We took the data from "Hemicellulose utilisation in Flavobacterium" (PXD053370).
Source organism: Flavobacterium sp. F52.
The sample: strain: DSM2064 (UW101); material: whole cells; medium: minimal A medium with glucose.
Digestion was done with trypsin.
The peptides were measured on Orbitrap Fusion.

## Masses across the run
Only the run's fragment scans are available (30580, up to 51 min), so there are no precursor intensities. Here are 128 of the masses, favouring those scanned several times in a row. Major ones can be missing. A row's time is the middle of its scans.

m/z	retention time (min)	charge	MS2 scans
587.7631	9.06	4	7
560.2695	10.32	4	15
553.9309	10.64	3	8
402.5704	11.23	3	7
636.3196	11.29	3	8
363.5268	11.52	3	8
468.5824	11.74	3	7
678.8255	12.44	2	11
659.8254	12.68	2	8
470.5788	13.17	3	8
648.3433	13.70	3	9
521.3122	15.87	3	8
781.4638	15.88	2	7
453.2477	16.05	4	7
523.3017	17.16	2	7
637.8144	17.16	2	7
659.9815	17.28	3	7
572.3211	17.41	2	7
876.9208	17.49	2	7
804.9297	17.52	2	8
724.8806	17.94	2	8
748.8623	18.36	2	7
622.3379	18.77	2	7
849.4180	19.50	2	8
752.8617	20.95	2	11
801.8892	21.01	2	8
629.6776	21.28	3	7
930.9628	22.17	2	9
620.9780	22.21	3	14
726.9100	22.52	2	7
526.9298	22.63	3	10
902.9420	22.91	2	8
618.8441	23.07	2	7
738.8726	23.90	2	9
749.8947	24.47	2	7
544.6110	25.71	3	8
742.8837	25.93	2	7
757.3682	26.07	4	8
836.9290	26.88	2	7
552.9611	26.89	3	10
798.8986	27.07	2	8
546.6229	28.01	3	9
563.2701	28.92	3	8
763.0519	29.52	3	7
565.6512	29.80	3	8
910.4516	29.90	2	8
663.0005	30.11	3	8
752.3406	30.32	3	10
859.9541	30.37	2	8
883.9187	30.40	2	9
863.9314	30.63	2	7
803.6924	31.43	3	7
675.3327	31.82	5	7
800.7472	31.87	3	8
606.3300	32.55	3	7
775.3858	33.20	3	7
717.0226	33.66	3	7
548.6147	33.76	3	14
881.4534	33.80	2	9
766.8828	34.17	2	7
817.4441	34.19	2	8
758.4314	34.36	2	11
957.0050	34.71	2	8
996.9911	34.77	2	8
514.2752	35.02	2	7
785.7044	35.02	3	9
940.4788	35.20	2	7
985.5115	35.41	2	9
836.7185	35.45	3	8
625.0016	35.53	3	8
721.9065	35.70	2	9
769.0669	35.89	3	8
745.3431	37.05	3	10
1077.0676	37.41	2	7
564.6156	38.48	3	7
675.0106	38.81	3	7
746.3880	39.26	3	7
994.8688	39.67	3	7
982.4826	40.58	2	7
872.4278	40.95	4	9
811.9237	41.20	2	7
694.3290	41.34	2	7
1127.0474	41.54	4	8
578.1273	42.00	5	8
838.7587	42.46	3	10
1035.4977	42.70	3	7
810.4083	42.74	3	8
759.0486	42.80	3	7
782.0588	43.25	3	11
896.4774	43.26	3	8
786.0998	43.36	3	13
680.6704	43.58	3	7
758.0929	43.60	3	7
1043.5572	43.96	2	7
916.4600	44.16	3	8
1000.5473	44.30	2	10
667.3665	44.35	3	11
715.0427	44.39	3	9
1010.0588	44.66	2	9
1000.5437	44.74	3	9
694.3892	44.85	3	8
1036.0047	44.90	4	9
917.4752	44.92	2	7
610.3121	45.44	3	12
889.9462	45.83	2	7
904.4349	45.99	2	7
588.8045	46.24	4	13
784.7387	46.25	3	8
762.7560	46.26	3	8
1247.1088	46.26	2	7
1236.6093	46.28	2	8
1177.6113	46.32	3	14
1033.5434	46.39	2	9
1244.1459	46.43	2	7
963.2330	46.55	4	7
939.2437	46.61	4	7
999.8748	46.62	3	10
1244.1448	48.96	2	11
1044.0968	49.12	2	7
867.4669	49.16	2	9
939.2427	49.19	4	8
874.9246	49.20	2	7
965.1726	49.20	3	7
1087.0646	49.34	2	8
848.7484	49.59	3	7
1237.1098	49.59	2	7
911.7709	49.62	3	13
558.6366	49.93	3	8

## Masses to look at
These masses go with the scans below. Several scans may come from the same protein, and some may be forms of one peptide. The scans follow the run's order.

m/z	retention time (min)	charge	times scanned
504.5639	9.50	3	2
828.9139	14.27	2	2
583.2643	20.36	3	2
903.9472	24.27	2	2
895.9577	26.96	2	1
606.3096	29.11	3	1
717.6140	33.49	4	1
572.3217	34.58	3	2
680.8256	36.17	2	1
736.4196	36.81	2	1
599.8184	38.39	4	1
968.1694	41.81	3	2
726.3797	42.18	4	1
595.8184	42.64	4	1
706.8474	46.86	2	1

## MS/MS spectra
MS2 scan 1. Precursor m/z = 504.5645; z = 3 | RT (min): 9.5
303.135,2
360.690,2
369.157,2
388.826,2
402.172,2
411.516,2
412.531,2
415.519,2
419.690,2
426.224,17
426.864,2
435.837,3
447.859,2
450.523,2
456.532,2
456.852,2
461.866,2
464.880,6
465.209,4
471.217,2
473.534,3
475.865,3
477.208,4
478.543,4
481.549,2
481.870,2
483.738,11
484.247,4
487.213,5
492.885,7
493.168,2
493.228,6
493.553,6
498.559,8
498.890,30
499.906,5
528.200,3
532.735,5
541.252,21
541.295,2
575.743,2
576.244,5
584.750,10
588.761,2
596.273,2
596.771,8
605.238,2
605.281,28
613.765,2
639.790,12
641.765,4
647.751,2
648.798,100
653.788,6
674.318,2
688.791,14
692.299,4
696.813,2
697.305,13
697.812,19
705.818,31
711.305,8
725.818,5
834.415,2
Assigned peaks: 648.798 -> y10++ | 705.818 -> y11++ | 498.890 -> prec-NH3+++ | 605.281 -> y9++ | 541.252 -> y8++ | 697.812 -> y11-NH3++ iso1 | 426.224 -> y6++ | 697.305 -> y11-NH3++ | 639.790 -> y10-H2O++ | 483.738 -> y7++ | 596.771 -> y9-NH3++ | 498.559 -> prec-H2O+++ | 532.735 -> y8-NH3++ | 528.200 -> b5-H2O | 696.813 -> y11-H2O++ | 834.415 -> y6-NH3 | 360.690 -> y5-NH3++ | 596.273 -> y9-H2O++ | 605.238 -> b10++
Best match: TNSQDDNRYDRK, 99%

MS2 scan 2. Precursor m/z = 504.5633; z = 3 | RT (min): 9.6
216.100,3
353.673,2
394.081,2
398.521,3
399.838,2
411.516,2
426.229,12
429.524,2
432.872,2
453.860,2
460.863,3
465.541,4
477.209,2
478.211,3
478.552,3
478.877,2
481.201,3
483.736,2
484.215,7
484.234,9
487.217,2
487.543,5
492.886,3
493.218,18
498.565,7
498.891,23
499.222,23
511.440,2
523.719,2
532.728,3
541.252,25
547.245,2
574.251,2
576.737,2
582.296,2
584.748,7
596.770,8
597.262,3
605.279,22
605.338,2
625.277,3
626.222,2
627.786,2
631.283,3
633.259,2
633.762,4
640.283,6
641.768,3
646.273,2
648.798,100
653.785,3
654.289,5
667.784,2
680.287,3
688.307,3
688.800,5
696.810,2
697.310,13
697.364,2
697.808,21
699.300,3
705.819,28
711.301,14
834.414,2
Same precursor as scan 1 and at about the same time. Recurring here: that scan's y6++, y7++, y8++, y9++, y10++ and y11++.
Assigned peaks: 648.798 -> y10++ | 705.819 -> y11++ | 541.252 -> y8++ | 499.222 -> prec-NH3+++ iso1 | 498.891 -> prec-NH3+++ | 605.279 -> y9++ | 697.808 -> y11-NH3++ iso1 | 697.310 -> y11-NH3++ | 426.229 -> y6++ | 596.770 -> y9-NH3++ | 498.565 -> prec-H2O+++ | 640.283 -> y10-NH3++ | 216.100 -> b2 | 696.810 -> y11-H2O++ | 483.736 -> y7++ | 834.414 -> y6-NH3
Best match: TNSQDDNRYDRK, 99%

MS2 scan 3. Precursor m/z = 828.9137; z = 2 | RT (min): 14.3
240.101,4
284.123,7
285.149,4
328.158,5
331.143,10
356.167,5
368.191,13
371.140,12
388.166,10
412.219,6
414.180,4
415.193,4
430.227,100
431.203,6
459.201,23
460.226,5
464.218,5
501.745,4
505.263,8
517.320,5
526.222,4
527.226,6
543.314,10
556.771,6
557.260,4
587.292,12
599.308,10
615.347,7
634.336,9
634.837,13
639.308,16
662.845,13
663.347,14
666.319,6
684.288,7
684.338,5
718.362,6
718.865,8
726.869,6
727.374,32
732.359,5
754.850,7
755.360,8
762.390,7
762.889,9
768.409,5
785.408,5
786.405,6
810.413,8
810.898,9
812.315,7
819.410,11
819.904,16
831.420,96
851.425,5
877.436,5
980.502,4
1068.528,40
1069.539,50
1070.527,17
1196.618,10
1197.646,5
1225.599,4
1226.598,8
Assigned peaks: 1069.539 -> b9 iso1 | 1068.528 -> b9 | 819.904 -> prec-H2O++ | 786.405 -> b7-H2O
Best match: FIEAQSKTYDDALR, 45% or anything else, 55%
Probable co-eluting peptide: MAQGAKPGEGGQLPGEK/2 at m/z 827.91, with 331.143 -> b3 | 388.166 -> b4 | 430.227 -> y4 | 459.201 -> b5 | 543.314 -> y5 | 587.292 -> b6 | 1225.599 -> b13

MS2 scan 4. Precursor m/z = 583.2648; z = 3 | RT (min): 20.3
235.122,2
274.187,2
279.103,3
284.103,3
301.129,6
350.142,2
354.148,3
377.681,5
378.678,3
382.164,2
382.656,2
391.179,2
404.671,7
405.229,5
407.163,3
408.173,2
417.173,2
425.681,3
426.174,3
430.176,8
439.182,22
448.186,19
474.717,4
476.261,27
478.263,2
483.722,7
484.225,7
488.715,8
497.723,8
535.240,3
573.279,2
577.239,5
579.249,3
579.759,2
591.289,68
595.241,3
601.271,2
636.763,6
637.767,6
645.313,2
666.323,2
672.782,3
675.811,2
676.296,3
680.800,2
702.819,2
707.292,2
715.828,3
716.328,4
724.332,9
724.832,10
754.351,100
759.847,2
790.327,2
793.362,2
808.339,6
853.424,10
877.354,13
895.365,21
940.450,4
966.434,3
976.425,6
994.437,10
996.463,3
Assigned peaks: 754.351 -> y6 | 591.289 -> y5 | 476.261 -> y4 | 439.182 -> b8-H2O++ | 895.365 -> b8 | 448.186 -> b8++ | 877.354 -> b8-H2O | 853.424 -> y7 | 994.437 -> b9 | 724.832 -> y13++ iso1 | 724.332 -> y13++ | 497.723 -> b9++ | 488.715 -> b9-H2O++ | 404.671 -> b7++ | 301.129 -> b2 | 976.425 -> b9-H2O | 808.339 -> b7 | 636.763 -> b11++ | 377.681 -> y6++ | 405.229 -> y3 | 940.450 -> y8 | 716.328 -> y13-NH3++ iso1 | 579.249 -> b10++ | 715.828 -> y13-NH3++ | 354.148 -> b6++ | 535.240 -> b4 | 407.163 -> int PHGD | 675.811 -> y12++ | 707.292 -> b6 | 573.279 -> y5-H2O | 790.327 -> b7-H2O | 274.187 -> y2
Best match: YHPHGDTSVYDAMVR, 99%

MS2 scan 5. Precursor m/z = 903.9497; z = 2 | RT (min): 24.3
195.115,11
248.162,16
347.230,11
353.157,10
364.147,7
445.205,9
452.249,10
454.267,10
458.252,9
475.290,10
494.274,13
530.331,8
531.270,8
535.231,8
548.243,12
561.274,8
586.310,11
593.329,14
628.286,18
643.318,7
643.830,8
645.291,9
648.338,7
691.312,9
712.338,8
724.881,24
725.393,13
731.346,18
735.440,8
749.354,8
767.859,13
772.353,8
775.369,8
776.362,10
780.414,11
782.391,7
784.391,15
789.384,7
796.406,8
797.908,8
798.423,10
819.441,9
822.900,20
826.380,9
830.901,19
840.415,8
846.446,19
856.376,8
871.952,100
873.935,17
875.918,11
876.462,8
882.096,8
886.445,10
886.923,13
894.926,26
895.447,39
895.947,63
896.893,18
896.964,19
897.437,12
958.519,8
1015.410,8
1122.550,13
Assigned peaks: 871.952 -> prec-CH4SO++ | 895.947 -> prec-NH3++ iso1 | 895.447 -> prec-NH3++ | 724.881 -> y12++ | 846.446 -> y14++ | 830.901 -> b14++ | 731.346 -> b6-H2O | 248.162 -> y2 | 593.329 -> y5 | 347.230 -> y3 | 749.354 -> b6 | 782.391 -> y13++
Best match: DKDYINTHNLVM[Oxidation]VTK, 99%

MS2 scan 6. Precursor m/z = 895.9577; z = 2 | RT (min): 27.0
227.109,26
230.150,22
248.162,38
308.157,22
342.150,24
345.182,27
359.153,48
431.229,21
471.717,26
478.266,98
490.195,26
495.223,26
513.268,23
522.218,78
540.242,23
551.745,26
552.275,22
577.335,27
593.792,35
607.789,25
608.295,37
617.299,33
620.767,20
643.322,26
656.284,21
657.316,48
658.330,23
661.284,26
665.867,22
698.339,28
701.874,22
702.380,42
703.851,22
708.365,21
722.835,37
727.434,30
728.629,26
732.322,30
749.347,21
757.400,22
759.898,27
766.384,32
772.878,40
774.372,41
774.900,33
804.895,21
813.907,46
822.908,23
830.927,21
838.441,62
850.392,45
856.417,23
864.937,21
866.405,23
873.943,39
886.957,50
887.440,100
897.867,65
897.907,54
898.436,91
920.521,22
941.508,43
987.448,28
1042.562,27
Against scan 5, the neutral mass is about 15.98 Da lighter. The peaks in common include that scan's b6 and y2. Moved by the same mass, divided by the ion's charge: that scan's b14++ to 822.908, y5 to 577.335, y14++ to 838.441.
Assigned peaks: 887.440 -> prec-NH3++ | 478.266 -> y4 | 522.218 -> b4 | 838.441 -> y14++ | 886.957 -> prec-H2O++ | 359.153 -> b3 | 657.316 -> b11++ | 813.907 -> b14-H2O++ | 850.392 -> b7 | 941.508 -> y8 | 248.162 -> y2 | 722.835 -> b12++ | 608.295 -> b10++ iso1 | 617.299 -> b5-H2O | 732.322 -> b6-NH3 | 987.448 -> b8 | 577.335 -> y5 | 1042.562 -> y9 | 607.789 -> b10++ | 513.268 -> y9-NH3++ | 822.908 -> b14++ | 230.150 -> y2-H2O | 431.229 -> int VMVT | 708.365 -> y12-NH3++ | 749.347 -> b6
Best match: DKDYINTHNLVMVTK, 99%

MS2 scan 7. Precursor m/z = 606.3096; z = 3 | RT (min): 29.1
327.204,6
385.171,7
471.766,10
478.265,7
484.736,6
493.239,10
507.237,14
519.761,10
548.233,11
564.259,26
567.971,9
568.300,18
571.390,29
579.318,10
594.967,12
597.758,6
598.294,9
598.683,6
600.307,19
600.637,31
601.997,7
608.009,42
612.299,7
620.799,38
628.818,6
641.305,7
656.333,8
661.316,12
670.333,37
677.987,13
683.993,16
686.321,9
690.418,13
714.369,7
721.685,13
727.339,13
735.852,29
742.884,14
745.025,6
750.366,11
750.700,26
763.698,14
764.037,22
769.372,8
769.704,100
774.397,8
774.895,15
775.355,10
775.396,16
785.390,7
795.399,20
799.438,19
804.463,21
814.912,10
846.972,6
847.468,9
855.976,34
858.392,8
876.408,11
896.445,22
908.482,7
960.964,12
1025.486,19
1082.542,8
Relative to scan 6, the neutral mass is about 26.01 Da heavier. The peaks in common include scan 6's y4. Moved by the same mass, divided by the ion's charge: that scan's b4 to 548.233, b6 to 775.355, b7 to 876.408, b10++ to 620.799, b11++ to 670.333.
Assigned peaks: 620.799 -> b10++ | 670.333 -> b11++ | 600.637 -> prec-NH3+++ | 735.852 -> b12++ | 564.259 -> b9++ | 804.463 -> y7 | 600.307 -> prec-H2O+++ | 507.237 -> b8++ | 727.339 -> b12-NH3++ | 690.418 -> y6 | 661.316 -> b5 | 548.233 -> b4 | 876.408 -> b7 | 775.355 -> b6 | 858.392 -> b7-H2O | 774.397 -> y13++ | 385.171 -> b3 | 478.265 -> y4 | 785.390 -> b13++
Best match: [Delta:H(2)C(2)]-DKDYINTHNLVMVTK, 85% or anything else, 15%

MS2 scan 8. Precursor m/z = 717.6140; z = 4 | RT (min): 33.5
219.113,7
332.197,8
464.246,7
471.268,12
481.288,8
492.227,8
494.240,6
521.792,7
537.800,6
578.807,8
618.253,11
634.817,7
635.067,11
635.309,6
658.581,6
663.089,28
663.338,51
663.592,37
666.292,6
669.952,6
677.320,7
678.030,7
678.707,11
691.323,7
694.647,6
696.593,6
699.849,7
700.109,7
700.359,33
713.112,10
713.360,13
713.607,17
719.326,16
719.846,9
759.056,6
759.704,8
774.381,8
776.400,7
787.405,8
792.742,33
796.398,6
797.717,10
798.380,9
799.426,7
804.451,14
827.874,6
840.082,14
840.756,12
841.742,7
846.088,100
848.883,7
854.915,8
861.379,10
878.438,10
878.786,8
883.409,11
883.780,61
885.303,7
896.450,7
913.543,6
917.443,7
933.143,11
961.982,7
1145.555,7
Assigned peaks: 846.088 -> y21+++ | 883.780 -> y22+++ | 663.338 -> y22++++ iso1 | 663.592 -> y22++++ iso2 | 792.742 -> y20+++ | 663.089 -> y22++++ | 713.607 -> prec-NH3++++ iso1 | 804.451 -> y7 | 713.360 -> prec-NH3++++ | 471.268 -> y8++ | 635.067 -> y21++++ iso1 | 713.112 -> prec-H2O++++ | 578.807 -> y10++ | 492.227 -> b4 | 332.197 -> b3 | 219.113 -> b2 | 678.030 -> y17+++ | 521.792 -> y9++ | 634.817 -> y21++++ | 759.056 -> y19+++
Best match: AFIC[Carbamidomethyl]TQDLKDKDYINTHNLVMVTK, 90%

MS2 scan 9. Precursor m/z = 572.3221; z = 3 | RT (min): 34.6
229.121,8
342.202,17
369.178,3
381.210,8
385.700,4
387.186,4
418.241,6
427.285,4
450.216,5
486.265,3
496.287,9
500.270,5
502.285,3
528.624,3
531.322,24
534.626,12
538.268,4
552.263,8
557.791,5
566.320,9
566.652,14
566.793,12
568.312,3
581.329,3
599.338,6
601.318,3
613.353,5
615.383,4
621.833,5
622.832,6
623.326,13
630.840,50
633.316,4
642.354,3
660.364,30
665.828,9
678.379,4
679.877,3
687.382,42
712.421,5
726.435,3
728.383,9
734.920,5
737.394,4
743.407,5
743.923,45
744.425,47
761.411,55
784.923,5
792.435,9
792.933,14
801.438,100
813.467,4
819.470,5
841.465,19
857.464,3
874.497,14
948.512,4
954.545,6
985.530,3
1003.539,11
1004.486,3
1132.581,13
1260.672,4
Assigned peaks: 801.438 -> y13++ | 761.411 -> y6 | 630.840 -> y10++ | 744.425 -> y12++ iso1 | 743.923 -> y12++ | 687.382 -> y11++ | 660.364 -> y5 | 531.322 -> y4 | 841.465 -> b7 | 342.202 -> b3 | 792.933 -> y13-H2O++ iso1 | 874.497 -> y7 | 566.652 -> prec-NH3+++ | 1132.581 -> y9 | 534.626 -> y13+++ | 566.793 -> y9++ | 1003.539 -> y8 | 792.435 -> y13-H2O++ | 566.320 -> prec-H2O+++ | 496.287 -> y12+++ | 381.210 -> y6++ | 418.241 -> y3 | 954.545 -> b8 | 621.833 -> y10-H2O++ | 557.791 -> y9-H2O++ | 500.270 -> int IKEE | 712.421 -> b6 | 743.407 -> y6-H2O | 784.923 -> b13++ | 734.920 -> y12-H2O++ | 678.379 -> y11-H2O++ | 813.467 -> a7 | 387.186 -> int KEE | 1260.672 -> y10 | 857.464 -> y7-NH3 | 642.354 -> y5-H2O | 985.530 -> y8-H2O | 369.178 -> int KEE-H2O
Best match: IDLIKEELTEIRDK, 99%

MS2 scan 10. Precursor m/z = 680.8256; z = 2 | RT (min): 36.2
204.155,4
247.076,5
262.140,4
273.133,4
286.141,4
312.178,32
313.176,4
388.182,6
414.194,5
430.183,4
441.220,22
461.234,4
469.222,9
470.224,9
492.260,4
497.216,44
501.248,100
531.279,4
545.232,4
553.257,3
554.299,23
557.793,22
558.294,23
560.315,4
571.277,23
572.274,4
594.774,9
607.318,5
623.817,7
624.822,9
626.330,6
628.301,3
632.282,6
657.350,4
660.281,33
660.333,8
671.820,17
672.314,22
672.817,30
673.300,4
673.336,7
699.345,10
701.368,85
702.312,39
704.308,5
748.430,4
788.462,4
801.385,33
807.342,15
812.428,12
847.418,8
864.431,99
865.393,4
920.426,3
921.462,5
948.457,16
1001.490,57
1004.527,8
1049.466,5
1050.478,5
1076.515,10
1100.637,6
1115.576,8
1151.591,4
Assigned peaks: 501.248 -> y7++ | 864.431 -> y6 | 701.368 -> y5 | 1001.490 -> y7 | 497.216 -> b4 | 660.281 -> b5 | 312.178 -> y2 | 672.817 -> prec-NH3++ iso1 | 554.299 -> y4 | 558.294 -> y8++ iso1 | 441.220 -> y3 | 672.314 -> prec-NH3++ | 557.793 -> y8++ | 671.820 -> prec-H2O++ | 807.342 -> b6 | 469.222 -> a4 | 847.418 -> y6-NH3 | 632.282 -> a5 | 1050.478 -> b8 iso1 | 1049.466 -> b8 | 247.076 -> b2 | 920.426 -> b7
Best match: DMIHYFIEHR, 99%
Probable co-eluting peptide: GVEQFVMGMAHR/2 at m/z 681.32, with 414.194 -> b4 | 571.277 -> y5 | 660.333 -> b6 | 702.312 -> y6 | 801.385 -> y7

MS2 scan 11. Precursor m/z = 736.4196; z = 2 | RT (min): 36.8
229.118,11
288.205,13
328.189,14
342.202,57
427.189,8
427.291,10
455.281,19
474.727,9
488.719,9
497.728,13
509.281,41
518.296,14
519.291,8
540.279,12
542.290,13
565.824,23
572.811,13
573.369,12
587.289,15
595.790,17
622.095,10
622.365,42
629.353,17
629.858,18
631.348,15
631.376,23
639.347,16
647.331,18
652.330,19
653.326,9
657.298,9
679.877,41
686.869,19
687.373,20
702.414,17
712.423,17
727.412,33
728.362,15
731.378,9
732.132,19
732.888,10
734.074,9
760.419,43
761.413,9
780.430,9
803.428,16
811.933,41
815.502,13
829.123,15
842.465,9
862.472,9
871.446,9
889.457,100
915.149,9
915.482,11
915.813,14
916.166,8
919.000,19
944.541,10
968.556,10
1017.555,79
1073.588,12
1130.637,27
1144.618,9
Compared with scan 9, this peptide measures about 243.12 Da lighter. The peaks in common include scan 9's b3 and b6. Moved by the same mass: that scan's y4 to 288.205 (y2 here), y6 to 518.296 (y4 here), y7 to 631.376 (y5 here), y8 to 760.419 (y6 here), y9 to 889.457 (y7 here).
Assigned peaks: 889.457 -> y7 | 1017.555 -> y8 | 342.202 -> b3 | 760.419 -> y6 | 622.365 -> y10++ | 679.877 -> y11++ | 509.281 -> y8++ | 727.412 -> prec-H2O++ | 1130.637 -> y9 | 631.376 -> y5 | 565.824 -> y9++ | 455.281 -> b4 | 712.423 -> b6 | 518.296 -> y4 | 288.205 -> y2 | 229.118 -> b2 | 427.291 -> a4 | 871.446 -> y7-H2O | 519.291 -> b9-H2O++
Best match: IDLIKEELTEIR, 99%

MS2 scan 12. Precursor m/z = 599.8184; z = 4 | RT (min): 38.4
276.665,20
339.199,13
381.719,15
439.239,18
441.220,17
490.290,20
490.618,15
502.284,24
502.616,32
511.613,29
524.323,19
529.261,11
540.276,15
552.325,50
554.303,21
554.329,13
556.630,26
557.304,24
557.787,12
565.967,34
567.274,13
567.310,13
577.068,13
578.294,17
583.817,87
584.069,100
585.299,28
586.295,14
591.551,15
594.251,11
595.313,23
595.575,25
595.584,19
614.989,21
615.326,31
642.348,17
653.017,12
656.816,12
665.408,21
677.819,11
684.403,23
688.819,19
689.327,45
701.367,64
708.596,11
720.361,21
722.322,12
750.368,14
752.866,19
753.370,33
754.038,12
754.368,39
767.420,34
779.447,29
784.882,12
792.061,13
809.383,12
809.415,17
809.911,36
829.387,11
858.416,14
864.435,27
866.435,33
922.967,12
Against scan 10, this peptide measures about 1035.61 Da heavier. The peaks in common include scan 10's y3, y4, y5, y6 and y8++.
Assigned peaks: 584.069 -> prec-CH4SO++++ iso1 | 583.817 -> prec-CH4SO++++ | 701.367 -> y5 | 552.325 -> b5 | 565.967 -> b14+++ | 753.370 -> y11++ iso1 | 866.435 -> y13++ | 615.326 -> b15+++ iso1 | 511.613 -> b13+++ | 779.447 -> b7 | 864.435 -> y6 | 595.313 -> prec-H2O++++ | 554.303 -> y4 | 614.989 -> b15+++ | 665.408 -> b6 | 276.665 -> b5++ | 524.323 -> a5 | 688.819 -> y10++ | 752.866 -> y11++ | 439.239 -> b4 | 441.220 -> y3 | 809.415 -> y12++ | 381.719 -> b7-NH3++ | 339.199 -> int PQL | 557.787 -> y8++ | 922.967 -> y14++
Best match: GRPQLLNLKDM[Oxidation]IHYFIEHR, 99%

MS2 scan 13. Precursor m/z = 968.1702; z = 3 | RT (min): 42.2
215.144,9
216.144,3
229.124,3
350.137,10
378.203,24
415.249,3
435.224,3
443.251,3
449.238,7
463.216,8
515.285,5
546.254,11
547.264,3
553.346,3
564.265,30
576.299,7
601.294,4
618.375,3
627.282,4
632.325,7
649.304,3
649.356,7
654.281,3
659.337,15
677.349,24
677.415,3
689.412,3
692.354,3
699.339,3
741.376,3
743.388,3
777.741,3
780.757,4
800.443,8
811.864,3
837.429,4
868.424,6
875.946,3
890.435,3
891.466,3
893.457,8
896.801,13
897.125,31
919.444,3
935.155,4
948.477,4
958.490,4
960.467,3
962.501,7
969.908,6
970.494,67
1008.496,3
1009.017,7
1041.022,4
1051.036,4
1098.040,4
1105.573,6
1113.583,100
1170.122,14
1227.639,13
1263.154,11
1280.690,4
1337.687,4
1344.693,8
Assigned peaks: 1113.583 -> y20++ | 564.265 -> b5 | 378.203 -> b3 | 677.349 -> b6 | 659.337 -> b6-H2O | 1170.122 -> y21++ | 1227.639 -> y22++ | 1263.154 -> y23++ | 546.254 -> b5-H2O | 463.216 -> int LYAD | 1344.693 -> y24++ | 800.443 -> y14++ | 449.238 -> b4 | 649.356 -> a6 | 962.501 -> prec-NH3+++ | 689.412 -> y6 | 618.375 -> y5
Best match: TLYADLPLTEGEAHIVDFDLATLKEK, 90%

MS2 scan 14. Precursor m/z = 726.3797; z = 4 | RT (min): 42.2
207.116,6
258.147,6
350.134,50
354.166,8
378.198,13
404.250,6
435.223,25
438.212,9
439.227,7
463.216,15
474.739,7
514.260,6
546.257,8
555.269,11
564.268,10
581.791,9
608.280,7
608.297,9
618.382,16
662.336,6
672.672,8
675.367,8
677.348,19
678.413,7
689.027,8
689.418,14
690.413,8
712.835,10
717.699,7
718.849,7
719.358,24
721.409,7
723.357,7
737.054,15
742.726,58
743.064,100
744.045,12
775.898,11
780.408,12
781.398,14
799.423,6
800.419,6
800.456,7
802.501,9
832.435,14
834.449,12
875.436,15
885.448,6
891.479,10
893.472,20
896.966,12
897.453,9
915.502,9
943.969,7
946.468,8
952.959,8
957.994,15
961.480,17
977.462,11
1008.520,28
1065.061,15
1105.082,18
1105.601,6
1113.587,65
The same neutral mass as scan 13, in a different charge state and at about the same time. The peaks in common include that scan's b3, b5, b6, y5, y6 and y20++.
Assigned peaks: 743.064 -> y20+++ iso1 | 1113.587 -> y20++ | 742.726 -> y20+++ | 350.134 -> int YAD | 1008.520 -> y18++ | 893.472 -> y16++ | 677.348 -> b6 | 1105.082 -> y20-NH3++ | 618.382 -> y5 | 957.994 -> y17++ | 463.216 -> int LYAD | 1065.061 -> y19++ | 689.418 -> y6 | 378.198 -> b3 | 564.268 -> b5 | 802.501 -> y7 | 546.257 -> b5-H2O | 404.250 -> y3 | 258.147 -> y2-H2O
Best match: TLYADLPLTEGEAHIVDFDLATLKEK, 90%

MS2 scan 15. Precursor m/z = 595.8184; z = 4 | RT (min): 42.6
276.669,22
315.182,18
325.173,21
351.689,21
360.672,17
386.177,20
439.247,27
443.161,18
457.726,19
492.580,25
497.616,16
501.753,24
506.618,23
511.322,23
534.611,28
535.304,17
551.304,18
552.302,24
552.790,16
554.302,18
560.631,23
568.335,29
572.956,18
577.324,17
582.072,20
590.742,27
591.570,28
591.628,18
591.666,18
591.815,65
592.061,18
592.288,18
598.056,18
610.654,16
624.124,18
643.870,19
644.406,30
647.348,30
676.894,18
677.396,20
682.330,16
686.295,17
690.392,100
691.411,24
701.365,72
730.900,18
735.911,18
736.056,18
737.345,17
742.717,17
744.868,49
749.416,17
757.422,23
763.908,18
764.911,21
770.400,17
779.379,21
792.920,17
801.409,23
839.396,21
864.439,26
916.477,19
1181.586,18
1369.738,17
Compared with scan 12, the neutral mass is about 16.00 Da lighter. Recurring here: that scan's b4, b5++, y4, y5 and y6. Shifted by that mass, divided by the ion's charge: that scan's b14+++ to 560.631, y11++ to 744.868, y12++ to 801.409.
Assigned peaks: 690.392 -> b12++ | 701.365 -> y5 | 591.815 -> prec-NH3++++ iso1 | 744.868 -> y11++ | 647.348 -> b16+++ | 568.335 -> b10++ | 534.611 -> y12+++ | 591.570 -> prec-NH3++++ | 439.247 -> b4 | 864.439 -> y6 | 560.631 -> b14+++ | 801.409 -> y12++ | 276.669 -> b5++ | 554.302 -> y4 | 592.061 -> prec-NH3++++ iso2 | 736.056 -> b18+++ | 535.304 -> b5-NH3
Best match: GRPQLLNLKDMIHYFIEHR, 99%

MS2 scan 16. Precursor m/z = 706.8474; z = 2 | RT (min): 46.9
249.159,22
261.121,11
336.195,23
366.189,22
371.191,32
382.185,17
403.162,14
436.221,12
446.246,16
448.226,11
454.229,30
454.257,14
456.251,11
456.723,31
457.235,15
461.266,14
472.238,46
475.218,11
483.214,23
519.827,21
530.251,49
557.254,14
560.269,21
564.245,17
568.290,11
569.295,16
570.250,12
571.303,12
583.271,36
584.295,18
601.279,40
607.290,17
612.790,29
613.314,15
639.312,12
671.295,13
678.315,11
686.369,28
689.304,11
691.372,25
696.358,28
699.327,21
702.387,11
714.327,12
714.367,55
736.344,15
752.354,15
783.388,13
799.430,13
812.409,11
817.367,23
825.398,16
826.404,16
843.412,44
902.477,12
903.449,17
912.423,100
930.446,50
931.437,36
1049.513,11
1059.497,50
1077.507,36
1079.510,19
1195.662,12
Assigned peaks: 912.423 -> b8-H2O | 714.367 -> b6 | 930.446 -> b8 | 1059.497 -> b9-H2O | 472.238 -> b4 | 843.412 -> b7 | 601.279 -> b5 | 1077.507 -> b9 | 583.271 -> b5-H2O | 371.191 -> int LQE | 454.229 -> b4-H2O | 686.369 -> a6 | 696.358 -> b6-H2O | 336.195 -> y3 | 699.327 -> y6 | 826.404 -> b7-H2O iso1 | 825.398 -> b7-H2O | 812.409 -> y7 | 1049.513 -> a9
Best match: ETLQELESFFAV, 99%

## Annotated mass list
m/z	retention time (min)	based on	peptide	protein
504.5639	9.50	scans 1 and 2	TNSQDDNRYDRK	-
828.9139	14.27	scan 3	FIEAQSKTYDDALR (only a guess)	-
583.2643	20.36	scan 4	YHPHGDTSVYDAMVR	DNA gyrase subunit A (A0AAC9GGJ5)
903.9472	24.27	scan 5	DKDYINTHNLVM[Oxidation]VTK	DNA gyrase subunit A (A0AAC9GGJ5)
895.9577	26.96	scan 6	DKDYINTHNLVMVTK	DNA gyrase subunit A (A0AAC9GGJ5)
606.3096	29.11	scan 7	[Delta:H(2)C(2)]-DKDYINTHNLVMVTK	DNA gyrase subunit A (A0AAC9GGJ5)
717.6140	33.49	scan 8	AFIC[Carbamidomethyl]TQDLKDKDYINTHNLVMVTK	DNA gyrase subunit A (A0AAC9GGJ5)
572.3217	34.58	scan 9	IDLIKEELTEIRDK	DNA gyrase subunit A (A0AAC9GGJ5)
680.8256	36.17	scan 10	DMIHYFIEHR	DNA gyrase subunit A (A0AAC9GGJ5)
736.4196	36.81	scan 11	IDLIKEELTEIR	DNA gyrase subunit A (A0AAC9GGJ5)
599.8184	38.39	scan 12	GRPQLLNLKDM[Oxidation]IHYFIEHR	DNA gyrase subunit A (A0AAC9GGJ5)
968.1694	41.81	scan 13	TLYADLPLTEGEAHIVDFDLATLKEK	-
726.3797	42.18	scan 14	TLYADLPLTEGEAHIVDFDLATLKEK	-
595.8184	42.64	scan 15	GRPQLLNLKDMIHYFIEHR	DNA gyrase subunit A (A0AAC9GGJ5)
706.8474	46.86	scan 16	ETLQELESFFAV	-

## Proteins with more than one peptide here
- Scans 4, 5, 6, 7, 8, 9, 10, 11, 12 and 15: 7 peptides of DNA gyrase subunit A (gyrA_1, A0AAC9GGJ5, Flavobacterium anhuiense). These scans cover residues 76-90, 337-355, 462-475 and 596-619 of its 884 residues.